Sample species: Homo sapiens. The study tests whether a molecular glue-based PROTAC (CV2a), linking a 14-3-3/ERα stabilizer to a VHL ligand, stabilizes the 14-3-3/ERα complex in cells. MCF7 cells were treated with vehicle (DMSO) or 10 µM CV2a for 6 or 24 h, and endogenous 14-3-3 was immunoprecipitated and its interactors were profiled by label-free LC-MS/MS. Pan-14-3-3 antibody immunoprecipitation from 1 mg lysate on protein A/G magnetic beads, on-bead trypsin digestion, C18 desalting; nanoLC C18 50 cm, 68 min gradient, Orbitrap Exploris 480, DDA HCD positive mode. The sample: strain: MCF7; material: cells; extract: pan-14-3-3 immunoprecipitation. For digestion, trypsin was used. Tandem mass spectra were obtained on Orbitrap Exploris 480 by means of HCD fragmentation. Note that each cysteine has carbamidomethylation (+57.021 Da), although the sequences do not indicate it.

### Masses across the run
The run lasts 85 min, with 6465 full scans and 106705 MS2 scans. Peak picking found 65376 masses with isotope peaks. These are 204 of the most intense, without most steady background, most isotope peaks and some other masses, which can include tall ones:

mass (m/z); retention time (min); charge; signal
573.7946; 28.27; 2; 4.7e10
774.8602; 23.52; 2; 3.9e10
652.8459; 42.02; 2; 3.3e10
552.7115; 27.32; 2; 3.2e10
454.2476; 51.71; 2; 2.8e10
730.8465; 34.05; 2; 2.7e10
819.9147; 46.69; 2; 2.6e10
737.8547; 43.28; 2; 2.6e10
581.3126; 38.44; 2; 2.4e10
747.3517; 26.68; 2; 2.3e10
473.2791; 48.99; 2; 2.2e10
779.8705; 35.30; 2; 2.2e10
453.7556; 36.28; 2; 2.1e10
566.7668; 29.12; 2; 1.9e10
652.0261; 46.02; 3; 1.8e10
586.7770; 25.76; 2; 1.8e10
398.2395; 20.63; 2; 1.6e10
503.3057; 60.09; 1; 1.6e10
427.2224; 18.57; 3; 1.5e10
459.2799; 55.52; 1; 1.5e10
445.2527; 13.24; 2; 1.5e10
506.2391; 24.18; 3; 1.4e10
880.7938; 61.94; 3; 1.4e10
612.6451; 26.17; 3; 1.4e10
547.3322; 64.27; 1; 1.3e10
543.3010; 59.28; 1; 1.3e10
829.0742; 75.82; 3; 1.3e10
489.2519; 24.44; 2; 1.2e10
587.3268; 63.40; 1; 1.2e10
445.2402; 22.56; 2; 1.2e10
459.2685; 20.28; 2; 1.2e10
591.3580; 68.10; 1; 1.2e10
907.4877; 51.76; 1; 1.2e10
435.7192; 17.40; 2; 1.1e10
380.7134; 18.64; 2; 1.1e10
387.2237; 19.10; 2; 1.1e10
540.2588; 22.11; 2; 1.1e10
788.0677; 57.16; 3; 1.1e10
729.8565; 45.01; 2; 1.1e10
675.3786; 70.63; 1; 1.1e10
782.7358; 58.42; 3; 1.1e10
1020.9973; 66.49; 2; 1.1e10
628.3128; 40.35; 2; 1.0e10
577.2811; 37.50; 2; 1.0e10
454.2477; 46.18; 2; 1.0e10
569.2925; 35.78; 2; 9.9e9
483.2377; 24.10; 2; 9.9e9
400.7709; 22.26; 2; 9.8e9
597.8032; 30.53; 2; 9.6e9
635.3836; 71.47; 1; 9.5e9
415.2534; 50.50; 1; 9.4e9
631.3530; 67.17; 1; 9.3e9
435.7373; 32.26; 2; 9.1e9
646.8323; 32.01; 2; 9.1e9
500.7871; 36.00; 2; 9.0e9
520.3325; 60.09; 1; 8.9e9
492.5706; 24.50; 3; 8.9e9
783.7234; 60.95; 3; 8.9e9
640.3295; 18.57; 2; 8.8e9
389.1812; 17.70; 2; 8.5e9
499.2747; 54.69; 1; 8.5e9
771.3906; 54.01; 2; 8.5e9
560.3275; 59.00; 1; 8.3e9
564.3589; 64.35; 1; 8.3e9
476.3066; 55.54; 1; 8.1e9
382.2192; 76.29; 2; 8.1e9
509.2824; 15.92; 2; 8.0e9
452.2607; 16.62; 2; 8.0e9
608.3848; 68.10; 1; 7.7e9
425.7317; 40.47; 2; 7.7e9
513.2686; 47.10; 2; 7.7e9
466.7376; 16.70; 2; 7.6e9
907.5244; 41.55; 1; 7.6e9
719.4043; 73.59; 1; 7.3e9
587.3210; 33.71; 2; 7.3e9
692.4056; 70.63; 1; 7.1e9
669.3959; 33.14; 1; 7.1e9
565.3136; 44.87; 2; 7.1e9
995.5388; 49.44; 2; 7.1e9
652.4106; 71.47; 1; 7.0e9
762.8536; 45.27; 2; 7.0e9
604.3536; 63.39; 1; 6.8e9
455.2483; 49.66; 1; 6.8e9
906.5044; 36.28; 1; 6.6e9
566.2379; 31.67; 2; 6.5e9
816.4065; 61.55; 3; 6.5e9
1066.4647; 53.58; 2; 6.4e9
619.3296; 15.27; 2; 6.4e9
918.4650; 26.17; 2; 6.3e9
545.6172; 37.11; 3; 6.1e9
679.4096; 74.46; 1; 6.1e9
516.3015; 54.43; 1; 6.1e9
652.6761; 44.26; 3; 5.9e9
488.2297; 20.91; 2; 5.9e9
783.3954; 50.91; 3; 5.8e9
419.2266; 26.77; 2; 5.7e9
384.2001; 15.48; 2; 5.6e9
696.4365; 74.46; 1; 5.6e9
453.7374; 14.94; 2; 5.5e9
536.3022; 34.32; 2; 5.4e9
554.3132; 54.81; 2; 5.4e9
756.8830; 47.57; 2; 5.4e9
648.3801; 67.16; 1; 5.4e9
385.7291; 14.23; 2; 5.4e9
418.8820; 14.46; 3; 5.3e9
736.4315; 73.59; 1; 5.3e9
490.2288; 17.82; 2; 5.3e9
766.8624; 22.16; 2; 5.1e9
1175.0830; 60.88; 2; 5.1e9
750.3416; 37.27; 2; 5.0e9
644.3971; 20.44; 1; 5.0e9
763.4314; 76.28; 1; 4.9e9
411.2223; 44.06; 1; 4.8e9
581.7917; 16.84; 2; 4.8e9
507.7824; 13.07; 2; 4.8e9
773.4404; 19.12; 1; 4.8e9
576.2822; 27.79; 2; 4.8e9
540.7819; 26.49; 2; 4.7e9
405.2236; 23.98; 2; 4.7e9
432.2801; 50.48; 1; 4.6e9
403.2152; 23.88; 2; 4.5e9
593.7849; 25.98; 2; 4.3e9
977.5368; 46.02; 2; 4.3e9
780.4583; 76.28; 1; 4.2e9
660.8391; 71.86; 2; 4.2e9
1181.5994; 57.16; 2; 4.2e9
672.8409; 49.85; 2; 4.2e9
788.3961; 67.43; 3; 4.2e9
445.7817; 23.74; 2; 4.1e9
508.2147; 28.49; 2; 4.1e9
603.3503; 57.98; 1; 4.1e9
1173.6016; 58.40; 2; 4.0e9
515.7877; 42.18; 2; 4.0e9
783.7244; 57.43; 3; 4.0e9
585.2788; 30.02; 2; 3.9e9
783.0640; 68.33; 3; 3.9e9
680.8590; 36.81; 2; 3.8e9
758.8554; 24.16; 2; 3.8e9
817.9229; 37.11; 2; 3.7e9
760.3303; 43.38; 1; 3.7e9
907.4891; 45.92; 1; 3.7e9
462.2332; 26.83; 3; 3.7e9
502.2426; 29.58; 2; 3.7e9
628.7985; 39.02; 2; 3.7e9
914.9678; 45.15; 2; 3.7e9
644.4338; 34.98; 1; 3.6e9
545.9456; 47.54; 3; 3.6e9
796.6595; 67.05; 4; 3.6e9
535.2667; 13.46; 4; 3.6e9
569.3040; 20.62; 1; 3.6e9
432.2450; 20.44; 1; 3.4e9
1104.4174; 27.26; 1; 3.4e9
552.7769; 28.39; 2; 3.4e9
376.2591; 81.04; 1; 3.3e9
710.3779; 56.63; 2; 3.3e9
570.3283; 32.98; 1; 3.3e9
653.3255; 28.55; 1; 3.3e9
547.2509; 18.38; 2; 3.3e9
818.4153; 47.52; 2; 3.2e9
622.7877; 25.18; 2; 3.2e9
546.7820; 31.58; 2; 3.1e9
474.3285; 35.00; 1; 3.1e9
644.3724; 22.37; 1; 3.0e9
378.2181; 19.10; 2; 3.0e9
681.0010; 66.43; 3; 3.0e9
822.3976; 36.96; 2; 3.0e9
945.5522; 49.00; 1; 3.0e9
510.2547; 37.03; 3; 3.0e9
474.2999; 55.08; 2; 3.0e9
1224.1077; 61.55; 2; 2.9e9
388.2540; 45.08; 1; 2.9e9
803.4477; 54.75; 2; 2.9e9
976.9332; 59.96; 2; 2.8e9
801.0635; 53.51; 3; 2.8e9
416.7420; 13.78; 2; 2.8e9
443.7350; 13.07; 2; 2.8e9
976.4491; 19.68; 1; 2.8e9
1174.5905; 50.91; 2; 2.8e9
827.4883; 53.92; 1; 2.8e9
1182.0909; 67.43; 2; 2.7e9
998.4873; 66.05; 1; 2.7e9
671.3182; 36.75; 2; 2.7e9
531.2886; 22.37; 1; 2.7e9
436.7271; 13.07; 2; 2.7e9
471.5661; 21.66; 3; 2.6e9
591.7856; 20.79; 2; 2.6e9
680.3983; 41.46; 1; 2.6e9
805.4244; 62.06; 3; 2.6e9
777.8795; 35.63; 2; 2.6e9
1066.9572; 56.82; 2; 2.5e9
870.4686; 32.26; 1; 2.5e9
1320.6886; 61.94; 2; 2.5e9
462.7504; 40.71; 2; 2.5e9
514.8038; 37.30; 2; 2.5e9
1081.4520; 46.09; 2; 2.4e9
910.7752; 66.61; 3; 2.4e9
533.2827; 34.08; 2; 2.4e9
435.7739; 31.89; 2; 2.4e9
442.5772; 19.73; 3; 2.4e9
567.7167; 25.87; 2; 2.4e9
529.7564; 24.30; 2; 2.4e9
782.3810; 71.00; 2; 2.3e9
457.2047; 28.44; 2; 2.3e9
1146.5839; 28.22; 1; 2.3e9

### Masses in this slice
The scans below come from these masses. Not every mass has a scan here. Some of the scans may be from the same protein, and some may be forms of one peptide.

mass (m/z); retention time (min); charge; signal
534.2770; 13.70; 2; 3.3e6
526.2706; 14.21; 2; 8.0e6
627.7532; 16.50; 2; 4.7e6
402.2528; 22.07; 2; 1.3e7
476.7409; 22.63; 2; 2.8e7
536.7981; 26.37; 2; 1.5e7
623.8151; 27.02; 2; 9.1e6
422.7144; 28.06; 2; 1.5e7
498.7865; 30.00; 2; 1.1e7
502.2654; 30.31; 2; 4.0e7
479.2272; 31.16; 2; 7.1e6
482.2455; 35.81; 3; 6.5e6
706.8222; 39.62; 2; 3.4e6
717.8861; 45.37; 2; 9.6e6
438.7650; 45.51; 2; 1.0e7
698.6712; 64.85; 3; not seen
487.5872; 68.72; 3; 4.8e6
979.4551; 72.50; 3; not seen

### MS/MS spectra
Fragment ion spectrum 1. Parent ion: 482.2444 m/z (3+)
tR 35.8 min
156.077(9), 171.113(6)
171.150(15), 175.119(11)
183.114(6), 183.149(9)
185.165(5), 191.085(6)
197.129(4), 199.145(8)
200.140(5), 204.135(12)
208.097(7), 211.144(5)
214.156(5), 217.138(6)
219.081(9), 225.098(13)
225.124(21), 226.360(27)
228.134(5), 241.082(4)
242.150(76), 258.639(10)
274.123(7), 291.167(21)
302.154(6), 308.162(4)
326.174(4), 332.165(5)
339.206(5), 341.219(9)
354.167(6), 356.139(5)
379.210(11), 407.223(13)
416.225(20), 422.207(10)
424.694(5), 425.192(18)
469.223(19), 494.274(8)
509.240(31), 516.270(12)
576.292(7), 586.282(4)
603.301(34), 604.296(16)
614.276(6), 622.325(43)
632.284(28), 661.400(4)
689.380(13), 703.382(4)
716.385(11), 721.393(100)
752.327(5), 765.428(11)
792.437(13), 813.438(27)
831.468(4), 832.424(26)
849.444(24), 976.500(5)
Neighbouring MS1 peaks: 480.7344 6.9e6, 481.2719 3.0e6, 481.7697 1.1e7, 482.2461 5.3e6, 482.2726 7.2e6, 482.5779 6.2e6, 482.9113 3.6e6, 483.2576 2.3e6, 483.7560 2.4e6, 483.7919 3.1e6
Labelled peaks: y1 +R (175.119), y3 +GF (379.210), y4 +H (516.270), y4++ (258.639), y5 +S (603.301), y5++ (302.154), y6 +L (716.385), y7 +P (813.438), y7++ (407.223), y8 +Y (976.500), b2 +HS (225.098), b3 +M (356.139), b4 +L (469.223), b5 +Y (632.284), b5-H2O (614.276), a5 (604.296), SML internal (332.165)
Match: HSMLYPLSHGFR, probability 99%
Protein: UDP-N-acetylglucosamine--peptide N-acetylglucosaminyltransferase 110 kDa subunit (OGT, O15294)

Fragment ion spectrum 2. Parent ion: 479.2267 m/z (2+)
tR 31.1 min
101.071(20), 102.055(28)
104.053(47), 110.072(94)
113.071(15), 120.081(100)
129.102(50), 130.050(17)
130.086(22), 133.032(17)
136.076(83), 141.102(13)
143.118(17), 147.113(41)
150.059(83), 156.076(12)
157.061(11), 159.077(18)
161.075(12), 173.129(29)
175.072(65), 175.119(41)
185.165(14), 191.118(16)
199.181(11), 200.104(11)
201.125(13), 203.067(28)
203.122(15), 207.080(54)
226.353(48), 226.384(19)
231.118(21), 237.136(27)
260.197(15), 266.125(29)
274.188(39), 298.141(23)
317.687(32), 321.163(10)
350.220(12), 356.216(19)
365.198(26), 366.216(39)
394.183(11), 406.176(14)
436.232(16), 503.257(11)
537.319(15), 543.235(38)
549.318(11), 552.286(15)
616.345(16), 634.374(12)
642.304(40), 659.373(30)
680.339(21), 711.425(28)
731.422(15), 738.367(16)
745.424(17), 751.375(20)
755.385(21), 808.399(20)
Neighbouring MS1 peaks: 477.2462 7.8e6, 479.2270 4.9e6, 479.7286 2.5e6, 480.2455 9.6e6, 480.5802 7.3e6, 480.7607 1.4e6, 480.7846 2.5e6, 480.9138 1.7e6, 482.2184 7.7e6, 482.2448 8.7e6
Labelled peaks: y1 +M (150.059), y2 +G (207.080), y4 +QA (406.176), y5 +H (543.235), y6 +V (642.304), y7 +I (755.385), b2 +DS (203.067), b6 (680.339), b7 +A (751.375), b8 +G (808.399), y7-NH3 (738.367), b3-H2O (298.141), a2 (175.072), IVH internal (350.220), HQAG internal (394.183), VHQA internal (436.232), imm Q (101.071), imm M (104.053), imm H (110.072)
Match: DSIVHQAGM, probability 99%
Protein: Actin-related protein 2/3 complex subunit 2 (ARPC2, O15144)

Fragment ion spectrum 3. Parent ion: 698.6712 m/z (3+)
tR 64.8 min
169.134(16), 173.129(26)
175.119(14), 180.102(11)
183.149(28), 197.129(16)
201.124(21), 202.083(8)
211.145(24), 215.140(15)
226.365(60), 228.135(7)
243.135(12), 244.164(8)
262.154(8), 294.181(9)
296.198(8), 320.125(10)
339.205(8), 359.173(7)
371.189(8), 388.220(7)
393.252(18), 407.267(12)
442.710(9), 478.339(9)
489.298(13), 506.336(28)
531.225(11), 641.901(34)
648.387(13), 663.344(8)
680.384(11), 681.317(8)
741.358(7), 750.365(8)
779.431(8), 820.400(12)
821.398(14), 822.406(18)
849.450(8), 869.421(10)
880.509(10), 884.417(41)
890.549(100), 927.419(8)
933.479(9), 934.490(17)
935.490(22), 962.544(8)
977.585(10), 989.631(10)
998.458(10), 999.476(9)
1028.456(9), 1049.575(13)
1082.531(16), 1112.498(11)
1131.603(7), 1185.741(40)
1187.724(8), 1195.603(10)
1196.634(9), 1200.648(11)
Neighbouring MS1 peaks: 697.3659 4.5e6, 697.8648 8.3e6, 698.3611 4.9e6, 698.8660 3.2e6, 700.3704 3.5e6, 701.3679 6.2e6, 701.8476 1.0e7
Labelled peaks: y7 (884.417), y7++ (442.710), y8 +N (998.458), y9 +N (1112.498), b2 +LE (243.135), b3 +Q (371.189), b4 +C (531.225), b6 +PL (741.358), b7 +Q (869.421), a2 (215.140)
Match: LEQCPLQLNNPFNEYSK, probability 90%
Protein: Target of rapamycin complex 2 subunit MAPKAP1 (MAPKAP1, Q9BPZ7)
Probably mixed in: LPPVVPLPPPTLR (2+, m/z 698.44): y1 (175.119), b2 (211.145), b4 (407.267), b5 (506.336), y8 (890.549), y11 (1185.741)

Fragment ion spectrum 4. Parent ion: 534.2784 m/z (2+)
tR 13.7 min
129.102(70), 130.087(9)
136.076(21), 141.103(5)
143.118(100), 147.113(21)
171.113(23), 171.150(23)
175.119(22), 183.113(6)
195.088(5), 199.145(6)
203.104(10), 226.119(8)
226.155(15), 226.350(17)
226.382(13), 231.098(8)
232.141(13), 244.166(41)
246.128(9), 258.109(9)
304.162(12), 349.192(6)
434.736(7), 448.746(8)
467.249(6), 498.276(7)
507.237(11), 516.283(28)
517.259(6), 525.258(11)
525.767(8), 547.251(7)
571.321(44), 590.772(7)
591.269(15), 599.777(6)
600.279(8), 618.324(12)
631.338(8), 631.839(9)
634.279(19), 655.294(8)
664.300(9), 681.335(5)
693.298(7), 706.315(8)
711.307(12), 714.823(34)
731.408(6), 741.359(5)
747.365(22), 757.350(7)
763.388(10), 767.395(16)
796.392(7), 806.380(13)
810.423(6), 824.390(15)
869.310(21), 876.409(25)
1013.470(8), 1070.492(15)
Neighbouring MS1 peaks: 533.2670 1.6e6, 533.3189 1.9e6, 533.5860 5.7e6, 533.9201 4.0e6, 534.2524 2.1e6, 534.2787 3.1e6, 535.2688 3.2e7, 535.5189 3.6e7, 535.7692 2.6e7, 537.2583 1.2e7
Labelled peaks: y1 +K (147.113), y2 +P (244.166), b7 (711.307), b8 +I (824.390), y1-H2O (129.102), y1-NH3 (130.087), y2-H2O (226.155), b7-H2O (693.298), b8-H2O (806.380), a8 (796.392), parent-NH3++ (525.767)
Match: SGIDHNSIPK, probability 90%
Protein: Rho guanine nucleotide exchange factor TIAM1 (TIAM1, Q13009)
Probably mixed in: AVTEQGHELSNEER (3+, m/z 533.59): b2 (171.113), y1 (175.119), y2 (304.162), y4 (547.251), y5 (634.279), y6 (747.365), y7 (876.409), y8 (1013.470), y9 (1070.492)

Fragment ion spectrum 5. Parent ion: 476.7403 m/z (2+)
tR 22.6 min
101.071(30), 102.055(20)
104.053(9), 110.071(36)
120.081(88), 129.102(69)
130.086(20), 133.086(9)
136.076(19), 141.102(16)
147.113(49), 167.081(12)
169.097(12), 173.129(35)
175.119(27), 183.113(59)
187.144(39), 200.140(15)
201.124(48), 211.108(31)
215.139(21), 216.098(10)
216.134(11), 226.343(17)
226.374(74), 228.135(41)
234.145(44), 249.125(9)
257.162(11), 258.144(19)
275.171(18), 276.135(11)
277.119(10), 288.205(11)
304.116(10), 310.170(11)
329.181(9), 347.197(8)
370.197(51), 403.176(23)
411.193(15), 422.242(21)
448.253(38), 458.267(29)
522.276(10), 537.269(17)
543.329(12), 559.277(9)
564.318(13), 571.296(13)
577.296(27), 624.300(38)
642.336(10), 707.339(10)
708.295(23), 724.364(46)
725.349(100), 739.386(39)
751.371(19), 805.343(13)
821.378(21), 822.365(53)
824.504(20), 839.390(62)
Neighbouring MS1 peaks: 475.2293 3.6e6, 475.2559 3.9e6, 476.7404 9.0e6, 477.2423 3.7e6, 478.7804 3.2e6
Labelled peaks: y1 +K (147.113), y2 +Q (275.171), y3 +F (422.242), y4 +D (537.269), y5 +S (624.300), y6 +T (725.349), y7 +N (839.390), b2 +LN (228.135), b3 +T (329.181), y1-H2O (129.102), y1-NH3 (130.086), y2-H2O (257.162), y2-NH3 (258.144), y6-H2O (707.339), y7-H2O (821.378), y7-NH3 (822.365), y7-H2O++ (411.193), b2-NH3 (211.108), a2 (200.140), TSD internal (304.116), imm Q (101.071), imm F (120.081)
Match: LNTSDFQK, probability 99%
Protein: Proline-rich AKT1 substrate 1 (AKT1S1, Q96B36)

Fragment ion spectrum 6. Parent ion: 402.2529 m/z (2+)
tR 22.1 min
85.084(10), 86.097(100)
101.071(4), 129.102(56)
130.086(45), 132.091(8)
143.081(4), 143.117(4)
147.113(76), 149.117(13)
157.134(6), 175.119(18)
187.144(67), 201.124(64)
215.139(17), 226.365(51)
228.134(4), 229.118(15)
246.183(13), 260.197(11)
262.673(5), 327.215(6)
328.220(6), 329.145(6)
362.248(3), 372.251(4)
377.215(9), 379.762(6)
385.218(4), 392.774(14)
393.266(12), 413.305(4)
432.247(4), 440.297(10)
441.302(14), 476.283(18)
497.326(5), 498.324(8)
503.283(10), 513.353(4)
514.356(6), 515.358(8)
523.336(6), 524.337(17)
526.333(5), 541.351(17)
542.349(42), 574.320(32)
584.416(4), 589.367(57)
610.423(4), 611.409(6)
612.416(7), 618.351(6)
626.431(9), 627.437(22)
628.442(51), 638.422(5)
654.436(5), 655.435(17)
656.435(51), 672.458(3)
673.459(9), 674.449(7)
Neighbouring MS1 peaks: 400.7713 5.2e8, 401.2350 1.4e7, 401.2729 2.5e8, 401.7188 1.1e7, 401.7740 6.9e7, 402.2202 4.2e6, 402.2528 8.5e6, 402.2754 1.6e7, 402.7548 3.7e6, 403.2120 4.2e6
Labelled peaks: y1 +R (175.119), y3 +TT (377.215), y4 +V (476.283), y5 +I (589.367), b2 +TI (215.139), b3 +I (328.220), a2 (187.144), imm L/I (86.097)
Match: TIIVTTR, probability 30%
Protein: UDP-N-acetylglucosamine--peptide N-acetylglucosaminyltransferase 110 kDa subunit (OGT, O15294), if the peptide is right

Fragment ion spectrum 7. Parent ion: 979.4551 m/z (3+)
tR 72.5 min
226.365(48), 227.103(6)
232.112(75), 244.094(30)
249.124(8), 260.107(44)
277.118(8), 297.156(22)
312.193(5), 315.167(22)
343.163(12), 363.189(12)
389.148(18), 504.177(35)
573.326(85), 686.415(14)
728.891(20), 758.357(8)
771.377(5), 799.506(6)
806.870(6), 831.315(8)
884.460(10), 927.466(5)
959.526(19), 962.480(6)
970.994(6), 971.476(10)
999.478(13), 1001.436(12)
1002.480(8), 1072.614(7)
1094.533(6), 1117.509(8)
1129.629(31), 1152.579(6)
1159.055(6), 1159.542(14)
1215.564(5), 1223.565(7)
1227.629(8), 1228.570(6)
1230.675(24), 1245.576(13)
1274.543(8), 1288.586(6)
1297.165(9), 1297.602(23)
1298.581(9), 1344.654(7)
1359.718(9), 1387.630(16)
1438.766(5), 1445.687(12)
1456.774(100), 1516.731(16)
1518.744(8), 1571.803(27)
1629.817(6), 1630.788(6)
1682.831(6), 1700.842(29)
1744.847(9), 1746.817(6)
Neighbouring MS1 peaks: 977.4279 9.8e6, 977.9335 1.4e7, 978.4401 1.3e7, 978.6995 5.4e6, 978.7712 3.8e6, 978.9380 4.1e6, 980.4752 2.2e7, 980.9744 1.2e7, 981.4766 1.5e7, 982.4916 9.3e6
Labelled peaks: y6 (758.357), y8 +ML (1002.480), y9 +D (1117.509), y10 +Q (1245.576), y11 +V (1344.654), y12 +T (1445.687), y13 +A (1516.731), y14 +I (1629.817), y15 +D (1744.847), y19++ (1094.533), y20++ +E (1159.055), y21++ +E (1223.565), b3 +ADG (244.094), b4 +V (343.163), y10-NH3 (1228.570), y22-NH3++ (1288.586), a4 (315.167)
Match: ADGVFEEDSQIDIATVQDMLSSHHYK via the M+1 peak, probability 90%
Protein: Target of rapamycin complex 2 subunit MAPKAP1 (MAPKAP1, Q9BPZ7)

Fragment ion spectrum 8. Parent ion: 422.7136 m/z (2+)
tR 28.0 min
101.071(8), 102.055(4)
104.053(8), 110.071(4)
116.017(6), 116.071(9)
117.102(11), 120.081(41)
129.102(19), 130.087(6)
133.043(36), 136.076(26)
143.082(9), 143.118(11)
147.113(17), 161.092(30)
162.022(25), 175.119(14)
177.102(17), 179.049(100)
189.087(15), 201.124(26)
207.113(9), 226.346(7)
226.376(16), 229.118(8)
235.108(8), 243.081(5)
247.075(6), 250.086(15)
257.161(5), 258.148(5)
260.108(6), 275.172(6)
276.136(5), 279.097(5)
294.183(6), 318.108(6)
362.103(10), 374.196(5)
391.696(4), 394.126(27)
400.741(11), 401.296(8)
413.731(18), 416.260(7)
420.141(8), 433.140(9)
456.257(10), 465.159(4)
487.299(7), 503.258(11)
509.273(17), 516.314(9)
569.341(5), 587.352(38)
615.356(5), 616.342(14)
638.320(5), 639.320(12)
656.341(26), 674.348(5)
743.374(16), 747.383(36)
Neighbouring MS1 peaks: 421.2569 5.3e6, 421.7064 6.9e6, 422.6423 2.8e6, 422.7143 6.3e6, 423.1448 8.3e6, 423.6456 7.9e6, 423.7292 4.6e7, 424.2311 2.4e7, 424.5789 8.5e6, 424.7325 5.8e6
Labelled peaks: y1 +K (147.113), y2 +Q (275.172), y4 +SF (509.273), y5 +F (656.341), y6 +S (743.374), b2 +TS (189.087), y1-H2O (129.102), y1-NH3 (130.087), y2-H2O (257.161), y2-NH3 (258.148), y5-NH3 (639.320), a2 (161.092), imm Q (101.071), imm F (120.081)
Match: TSFSFQK, probability 99%
Protein: Target of rapamycin complex 2 subunit MAPKAP1 (MAPKAP1, Q9BPZ7)

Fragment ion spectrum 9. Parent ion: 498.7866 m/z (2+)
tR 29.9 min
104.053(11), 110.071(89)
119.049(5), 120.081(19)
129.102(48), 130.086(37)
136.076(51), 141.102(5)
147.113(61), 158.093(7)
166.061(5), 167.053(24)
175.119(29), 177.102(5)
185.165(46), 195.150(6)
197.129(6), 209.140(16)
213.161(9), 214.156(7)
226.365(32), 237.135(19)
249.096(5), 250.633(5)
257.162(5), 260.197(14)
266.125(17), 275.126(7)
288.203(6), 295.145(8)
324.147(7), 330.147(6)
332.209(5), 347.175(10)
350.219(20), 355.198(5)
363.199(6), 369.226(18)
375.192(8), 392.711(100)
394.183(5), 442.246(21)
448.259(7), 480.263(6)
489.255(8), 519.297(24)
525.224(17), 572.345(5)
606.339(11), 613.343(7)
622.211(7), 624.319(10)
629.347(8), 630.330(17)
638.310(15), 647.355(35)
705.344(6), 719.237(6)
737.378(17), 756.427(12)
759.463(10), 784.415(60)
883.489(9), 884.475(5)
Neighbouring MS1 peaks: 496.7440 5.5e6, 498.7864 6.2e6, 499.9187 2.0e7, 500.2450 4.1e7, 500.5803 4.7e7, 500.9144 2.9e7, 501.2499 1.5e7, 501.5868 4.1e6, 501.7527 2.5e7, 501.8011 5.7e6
Labelled peaks: y1 +K (147.113), y2 +L (260.197), y4 +GM (448.259), y5 +A (519.297), y6 +Q (647.355), y7 +H (784.415), y7++ (392.711), y8 +V (883.489), y8++ (442.246), b2 +IV (213.161), b3 +H (350.219), b6 +QAG (606.339), b7 +M (737.378), y1-H2O (129.102), y1-NH3 (130.086), y6-NH3 (630.330), b2-H2O (195.150), b3-H2O (332.209), a2 (185.165), VH-CO internal (209.140), VH internal (237.135), HQ internal (266.125), HQAG internal (394.183), imm M (104.053), imm H (110.071)
Match: IVHQAGMLK, probability 99%
Protein: Actin-related protein 2/3 complex subunit 2 (ARPC2, O15144)

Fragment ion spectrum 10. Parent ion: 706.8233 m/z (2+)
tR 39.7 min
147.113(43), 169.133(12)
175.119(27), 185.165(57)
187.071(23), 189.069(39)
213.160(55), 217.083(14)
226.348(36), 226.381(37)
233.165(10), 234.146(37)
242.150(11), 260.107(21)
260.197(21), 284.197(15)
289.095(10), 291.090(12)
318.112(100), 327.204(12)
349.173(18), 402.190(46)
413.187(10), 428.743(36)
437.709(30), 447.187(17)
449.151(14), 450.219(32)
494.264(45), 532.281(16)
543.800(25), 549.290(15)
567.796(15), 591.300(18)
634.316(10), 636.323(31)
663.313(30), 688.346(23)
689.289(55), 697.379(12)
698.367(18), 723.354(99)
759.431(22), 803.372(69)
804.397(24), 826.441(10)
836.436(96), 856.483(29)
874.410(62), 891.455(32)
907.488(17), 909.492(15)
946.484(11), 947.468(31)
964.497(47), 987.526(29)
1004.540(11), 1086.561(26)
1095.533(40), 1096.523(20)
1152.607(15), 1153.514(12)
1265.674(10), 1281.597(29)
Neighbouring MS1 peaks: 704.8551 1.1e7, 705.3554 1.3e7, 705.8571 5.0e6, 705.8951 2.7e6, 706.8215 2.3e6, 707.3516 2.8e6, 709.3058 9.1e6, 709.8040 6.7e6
Labelled peaks: y1 +K (147.113), y2 +S (234.146), y3 +D (349.173), y4 +T (450.219), y5 +V (549.290), y6 +S (636.323), y7 +S (723.354), y8 +L (836.436), y9 +Q (964.497), y10 +M (1095.533), y12 +GE (1281.597), b2 +MG (189.069), b3 +E (318.112), b4 +M (449.151), y9-H2O (946.484), y9-NH3 (947.468)
Match: MGEMQLSSVTDSK, probability 99%
Protein: Rho guanine nucleotide exchange factor TIAM1 (TIAM1, Q13009)

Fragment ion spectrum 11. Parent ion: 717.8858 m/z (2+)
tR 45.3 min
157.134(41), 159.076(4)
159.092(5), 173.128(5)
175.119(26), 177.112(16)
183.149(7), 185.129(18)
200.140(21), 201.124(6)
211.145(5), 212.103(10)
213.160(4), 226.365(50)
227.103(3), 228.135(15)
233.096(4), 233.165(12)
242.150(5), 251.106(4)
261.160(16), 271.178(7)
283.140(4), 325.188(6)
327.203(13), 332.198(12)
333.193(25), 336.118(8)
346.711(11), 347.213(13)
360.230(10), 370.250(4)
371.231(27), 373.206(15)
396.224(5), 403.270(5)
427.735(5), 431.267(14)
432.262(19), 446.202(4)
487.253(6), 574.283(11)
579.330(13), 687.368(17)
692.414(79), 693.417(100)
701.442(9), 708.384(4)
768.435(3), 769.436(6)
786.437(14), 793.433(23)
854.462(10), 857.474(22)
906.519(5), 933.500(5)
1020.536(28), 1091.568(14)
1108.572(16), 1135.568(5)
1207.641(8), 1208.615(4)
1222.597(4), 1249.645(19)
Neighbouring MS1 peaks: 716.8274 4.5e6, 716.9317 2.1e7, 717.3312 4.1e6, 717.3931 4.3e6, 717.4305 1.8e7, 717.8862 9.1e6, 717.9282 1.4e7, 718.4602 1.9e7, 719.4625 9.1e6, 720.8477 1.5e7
Labelled peaks: y3 +PEK (373.206), y4 +N (487.253), y5 +S (574.283), y6 +L (687.368), y7 +V (786.437), y8 +A (857.474), y9 +Y (1020.536), y10 +A (1091.568), y12 +GT (1249.645), b2 +AI (185.129), b3 +G (242.150), b4-H2O (325.188), b5-H2O (396.224), a2 (157.134), parent-H2O++ (708.384), AVLS internal (371.231)
Match: AIGTAYAVLSNPEK via the M+1 peak, probability 90%

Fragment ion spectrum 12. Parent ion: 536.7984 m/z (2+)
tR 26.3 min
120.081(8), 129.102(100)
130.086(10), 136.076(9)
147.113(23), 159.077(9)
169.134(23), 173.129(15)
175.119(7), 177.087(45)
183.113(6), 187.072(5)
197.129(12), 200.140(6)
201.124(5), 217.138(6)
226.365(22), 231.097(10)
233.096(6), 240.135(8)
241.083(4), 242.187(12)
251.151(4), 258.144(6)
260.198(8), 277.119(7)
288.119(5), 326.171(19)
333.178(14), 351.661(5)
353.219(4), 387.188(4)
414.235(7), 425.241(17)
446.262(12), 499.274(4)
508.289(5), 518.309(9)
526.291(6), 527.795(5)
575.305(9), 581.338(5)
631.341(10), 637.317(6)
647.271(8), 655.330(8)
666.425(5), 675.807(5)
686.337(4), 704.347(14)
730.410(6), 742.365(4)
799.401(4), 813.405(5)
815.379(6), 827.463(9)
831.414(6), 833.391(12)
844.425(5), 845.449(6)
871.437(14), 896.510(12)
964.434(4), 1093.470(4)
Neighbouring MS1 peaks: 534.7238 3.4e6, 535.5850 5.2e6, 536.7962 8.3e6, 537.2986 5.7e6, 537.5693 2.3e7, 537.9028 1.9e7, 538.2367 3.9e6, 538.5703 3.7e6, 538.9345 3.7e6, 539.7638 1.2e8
Labelled peaks: y2 +SA (177.087), y8 (831.414), b2 +IK (242.187), b6 (666.425), b8 +TE (896.510), y2-H2O (159.077), y3-H2O (288.119), y8-H2O (813.405), parent-H2O++ (527.795)
Match: IKPVEVTESA, probability 40%
Protein: UDP-N-acetylglucosamine--peptide N-acetylglucosaminyltransferase 110 kDa subunit (OGT, O15294), if the peptide is right

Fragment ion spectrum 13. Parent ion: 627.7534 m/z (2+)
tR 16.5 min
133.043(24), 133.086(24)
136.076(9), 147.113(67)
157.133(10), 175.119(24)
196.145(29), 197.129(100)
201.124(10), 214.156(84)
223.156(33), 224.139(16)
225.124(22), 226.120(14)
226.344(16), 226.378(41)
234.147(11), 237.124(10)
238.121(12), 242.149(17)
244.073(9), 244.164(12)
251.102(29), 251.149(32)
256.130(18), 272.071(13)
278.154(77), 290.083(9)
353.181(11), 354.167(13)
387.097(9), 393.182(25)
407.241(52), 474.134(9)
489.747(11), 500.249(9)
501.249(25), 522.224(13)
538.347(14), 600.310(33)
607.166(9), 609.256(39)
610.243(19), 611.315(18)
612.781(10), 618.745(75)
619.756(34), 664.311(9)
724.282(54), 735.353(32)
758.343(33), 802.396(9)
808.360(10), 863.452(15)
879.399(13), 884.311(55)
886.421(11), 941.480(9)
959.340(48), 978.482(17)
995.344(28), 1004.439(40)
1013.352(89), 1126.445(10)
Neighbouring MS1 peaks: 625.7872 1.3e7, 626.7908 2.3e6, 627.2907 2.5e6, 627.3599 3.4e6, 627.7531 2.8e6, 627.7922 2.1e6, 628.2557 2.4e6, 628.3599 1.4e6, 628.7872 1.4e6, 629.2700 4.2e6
Labelled peaks: y1 +K (147.113), y2 +M (278.154), y3 +D (393.182), y4 +E (522.224), y5 +S (609.256), y6 +D (724.282), y7 +C (884.311), y8 +E (1013.352), y9 +I (1126.445), b2 +QI (242.149), y8-H2O (995.344), b2-H2O (224.139), b2-NH3 (225.124), b3-H2O (353.181), b3-NH3 (354.167), b8-H2O (959.340), a2 (214.156), parent-H2O++ (618.745), EC-H2O internal (272.071), EC internal (290.083), imm C(cam) (133.043)
Match: QIECDSEDMK, probability 99%
Protein: THO complex subunit 1 (THOC1, Q96FV9)

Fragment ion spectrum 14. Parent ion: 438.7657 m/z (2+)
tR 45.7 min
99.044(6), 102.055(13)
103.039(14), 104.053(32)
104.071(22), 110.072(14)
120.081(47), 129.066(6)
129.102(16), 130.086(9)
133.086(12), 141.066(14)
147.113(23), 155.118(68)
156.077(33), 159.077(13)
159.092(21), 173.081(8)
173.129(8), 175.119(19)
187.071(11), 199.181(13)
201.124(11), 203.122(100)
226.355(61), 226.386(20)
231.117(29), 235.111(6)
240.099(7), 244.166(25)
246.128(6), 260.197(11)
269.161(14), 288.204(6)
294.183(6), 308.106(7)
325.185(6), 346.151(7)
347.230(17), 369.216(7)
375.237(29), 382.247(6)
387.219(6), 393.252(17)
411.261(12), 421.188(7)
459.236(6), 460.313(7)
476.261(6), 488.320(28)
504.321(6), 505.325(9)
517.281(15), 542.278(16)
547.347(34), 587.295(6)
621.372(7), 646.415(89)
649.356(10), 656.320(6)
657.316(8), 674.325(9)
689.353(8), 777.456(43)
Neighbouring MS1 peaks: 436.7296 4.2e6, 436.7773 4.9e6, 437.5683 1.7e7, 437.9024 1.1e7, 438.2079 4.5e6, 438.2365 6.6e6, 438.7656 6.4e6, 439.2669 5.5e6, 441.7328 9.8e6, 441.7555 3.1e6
Labelled peaks: y1 +K (147.113), y2 +L (260.197), y3 +S (347.230), y4 +I (460.313), y5 +S (547.347), y6 +V (646.415), y7 +M (777.456), b2 +VM (231.117), y1-H2O (129.102), y1-NH3 (130.086), a2 (203.122), imm M (104.053)
Match: VMVSISLK, probability 99%
Protein: Actin-related protein 2/3 complex subunit 2 (ARPC2, O15144)

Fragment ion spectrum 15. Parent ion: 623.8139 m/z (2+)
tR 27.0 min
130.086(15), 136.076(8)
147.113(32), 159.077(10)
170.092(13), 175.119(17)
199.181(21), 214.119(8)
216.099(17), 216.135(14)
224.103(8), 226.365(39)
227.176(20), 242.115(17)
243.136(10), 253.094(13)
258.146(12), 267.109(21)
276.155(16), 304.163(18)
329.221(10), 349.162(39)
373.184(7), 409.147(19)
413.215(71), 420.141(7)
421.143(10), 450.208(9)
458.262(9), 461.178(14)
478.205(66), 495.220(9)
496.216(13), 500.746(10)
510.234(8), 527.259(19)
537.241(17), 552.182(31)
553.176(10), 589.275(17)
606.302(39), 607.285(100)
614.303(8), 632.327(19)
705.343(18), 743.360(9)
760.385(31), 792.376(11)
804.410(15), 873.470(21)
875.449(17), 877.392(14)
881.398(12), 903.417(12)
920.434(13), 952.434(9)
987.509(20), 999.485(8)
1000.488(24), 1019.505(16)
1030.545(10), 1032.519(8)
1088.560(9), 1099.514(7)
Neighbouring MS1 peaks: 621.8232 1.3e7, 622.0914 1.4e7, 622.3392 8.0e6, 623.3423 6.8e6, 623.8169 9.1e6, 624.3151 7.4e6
Labelled peaks: y1 +K (147.113), y2 +E (276.155), y5 +DQL (632.327), y6 +Q (760.385), y7 +L (873.470), y8 +N (987.509), y9 +T (1088.560), b2 +AS (159.077), y1-NH3 (130.086), y2-H2O (258.146), y6-NH3 (743.360), b3-H2O (242.115)
Match: ASTNLQDQLEK, probability 90%
Protein: Double-stranded RNA-binding protein Staufen homolog 2 (STAU2, Q9NUL3)

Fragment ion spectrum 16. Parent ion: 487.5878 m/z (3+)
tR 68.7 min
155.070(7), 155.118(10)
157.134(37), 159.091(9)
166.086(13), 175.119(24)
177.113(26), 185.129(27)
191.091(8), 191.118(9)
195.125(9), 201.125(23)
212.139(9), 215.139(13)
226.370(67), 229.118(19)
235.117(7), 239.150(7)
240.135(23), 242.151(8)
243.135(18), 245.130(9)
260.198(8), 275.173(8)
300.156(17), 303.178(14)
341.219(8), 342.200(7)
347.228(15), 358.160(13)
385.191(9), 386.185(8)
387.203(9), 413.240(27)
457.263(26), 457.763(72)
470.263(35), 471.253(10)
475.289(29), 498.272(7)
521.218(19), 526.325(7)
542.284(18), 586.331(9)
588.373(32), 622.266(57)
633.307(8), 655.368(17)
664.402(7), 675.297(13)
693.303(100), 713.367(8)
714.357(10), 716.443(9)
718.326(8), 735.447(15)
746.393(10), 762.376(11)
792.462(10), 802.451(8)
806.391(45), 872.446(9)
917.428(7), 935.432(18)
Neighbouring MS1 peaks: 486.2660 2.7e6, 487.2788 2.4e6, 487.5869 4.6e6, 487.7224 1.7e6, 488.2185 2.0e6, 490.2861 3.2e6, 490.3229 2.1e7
Labelled peaks: none made
Match: unassigned

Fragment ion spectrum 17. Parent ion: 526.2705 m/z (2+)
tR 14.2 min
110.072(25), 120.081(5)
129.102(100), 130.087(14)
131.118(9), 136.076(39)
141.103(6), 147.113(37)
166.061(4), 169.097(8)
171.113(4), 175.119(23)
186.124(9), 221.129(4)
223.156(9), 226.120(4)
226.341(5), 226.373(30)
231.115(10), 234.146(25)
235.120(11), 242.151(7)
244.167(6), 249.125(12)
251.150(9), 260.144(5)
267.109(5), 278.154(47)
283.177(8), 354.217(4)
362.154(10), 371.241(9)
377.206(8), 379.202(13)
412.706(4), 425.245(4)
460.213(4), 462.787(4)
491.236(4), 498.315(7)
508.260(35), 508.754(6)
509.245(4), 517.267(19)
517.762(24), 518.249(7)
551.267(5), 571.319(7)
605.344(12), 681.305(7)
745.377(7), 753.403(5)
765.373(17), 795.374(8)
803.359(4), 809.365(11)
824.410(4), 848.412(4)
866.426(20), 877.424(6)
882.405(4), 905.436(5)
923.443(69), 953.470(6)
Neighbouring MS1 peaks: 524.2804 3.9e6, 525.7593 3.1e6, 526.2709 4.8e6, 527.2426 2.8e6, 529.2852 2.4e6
Labelled peaks: y1 +R (175.119), y3 +PV (371.241), y5 +SF (605.344), y6 +C (765.373), y7 +T (866.426), y8 +G (923.443), b2 +KG (186.124), b6 (681.305), b8 +PV (877.424), y3-NH3 (354.217), y7-H2O (848.412), y8-H2O (905.436), b2-NH3 (169.097), parent-H2O++ (517.267), parent-NH3++ (517.762), imm F (120.081)
Match: KGTCSFPVR, probability 99%
Protein: Numb-like protein (NUMBL, Q9Y6R0)

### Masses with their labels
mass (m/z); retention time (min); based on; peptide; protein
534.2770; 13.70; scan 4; SGIDHNSIPK; TIAM1
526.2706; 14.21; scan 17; KGTCSFPVR; NUMBL
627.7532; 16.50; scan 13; QIECDSEDMK; THOC1
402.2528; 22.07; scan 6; TIIVTTR (only a guess); OGT, if the peptide is right
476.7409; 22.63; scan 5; LNTSDFQK; AKT1S1
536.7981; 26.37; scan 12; IKPVEVTESA (only a guess); OGT, if the peptide is right
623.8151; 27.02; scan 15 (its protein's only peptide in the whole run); ASTNLQDQLEK; STAU2 (rests on one peptide)
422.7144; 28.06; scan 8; TSFSFQK; MAPKAP1
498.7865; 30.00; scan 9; IVHQAGMLK; ARPC2
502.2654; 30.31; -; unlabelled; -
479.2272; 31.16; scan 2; DSIVHQAGM; ARPC2
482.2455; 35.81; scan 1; HSMLYPLSHGFR; OGT
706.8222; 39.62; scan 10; MGEMQLSSVTDSK; TIAM1
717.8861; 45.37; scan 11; AIGTAYAVLSNPEK via the M+1 peak; -
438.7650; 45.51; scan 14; VMVSISLK; ARPC2
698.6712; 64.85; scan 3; LEQCPLQLNNPFNEYSK; MAPKAP1
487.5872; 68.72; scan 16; unlabelled; -
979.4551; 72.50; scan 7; ADGVFEEDSQIDIATVQDMLSSHHYK via the M+1 peak; MAPKAP1

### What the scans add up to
- Scans 2, 9 and 14: 3 peptides of Actin-related protein 2/3 complex subunit 2 (ARPC2, O15144). These scans cover residues 55-62 and 107-117 of its 300 residues.
- Scans 3, 7 and 8: 3 peptides of Target of rapamycin complex 2 subunit MAPKAP1 (MAPKAP1, Q9BPZ7). These scans cover residues 146-162, 359-384 and 509-515 of its 522 residues.
- Scans 4 and 10: 2 peptides of Rho guanine nucleotide exchange factor TIAM1 (TIAM1, Q13009). These scans cover residues 483-492 and 583-595 of its 1591 residues.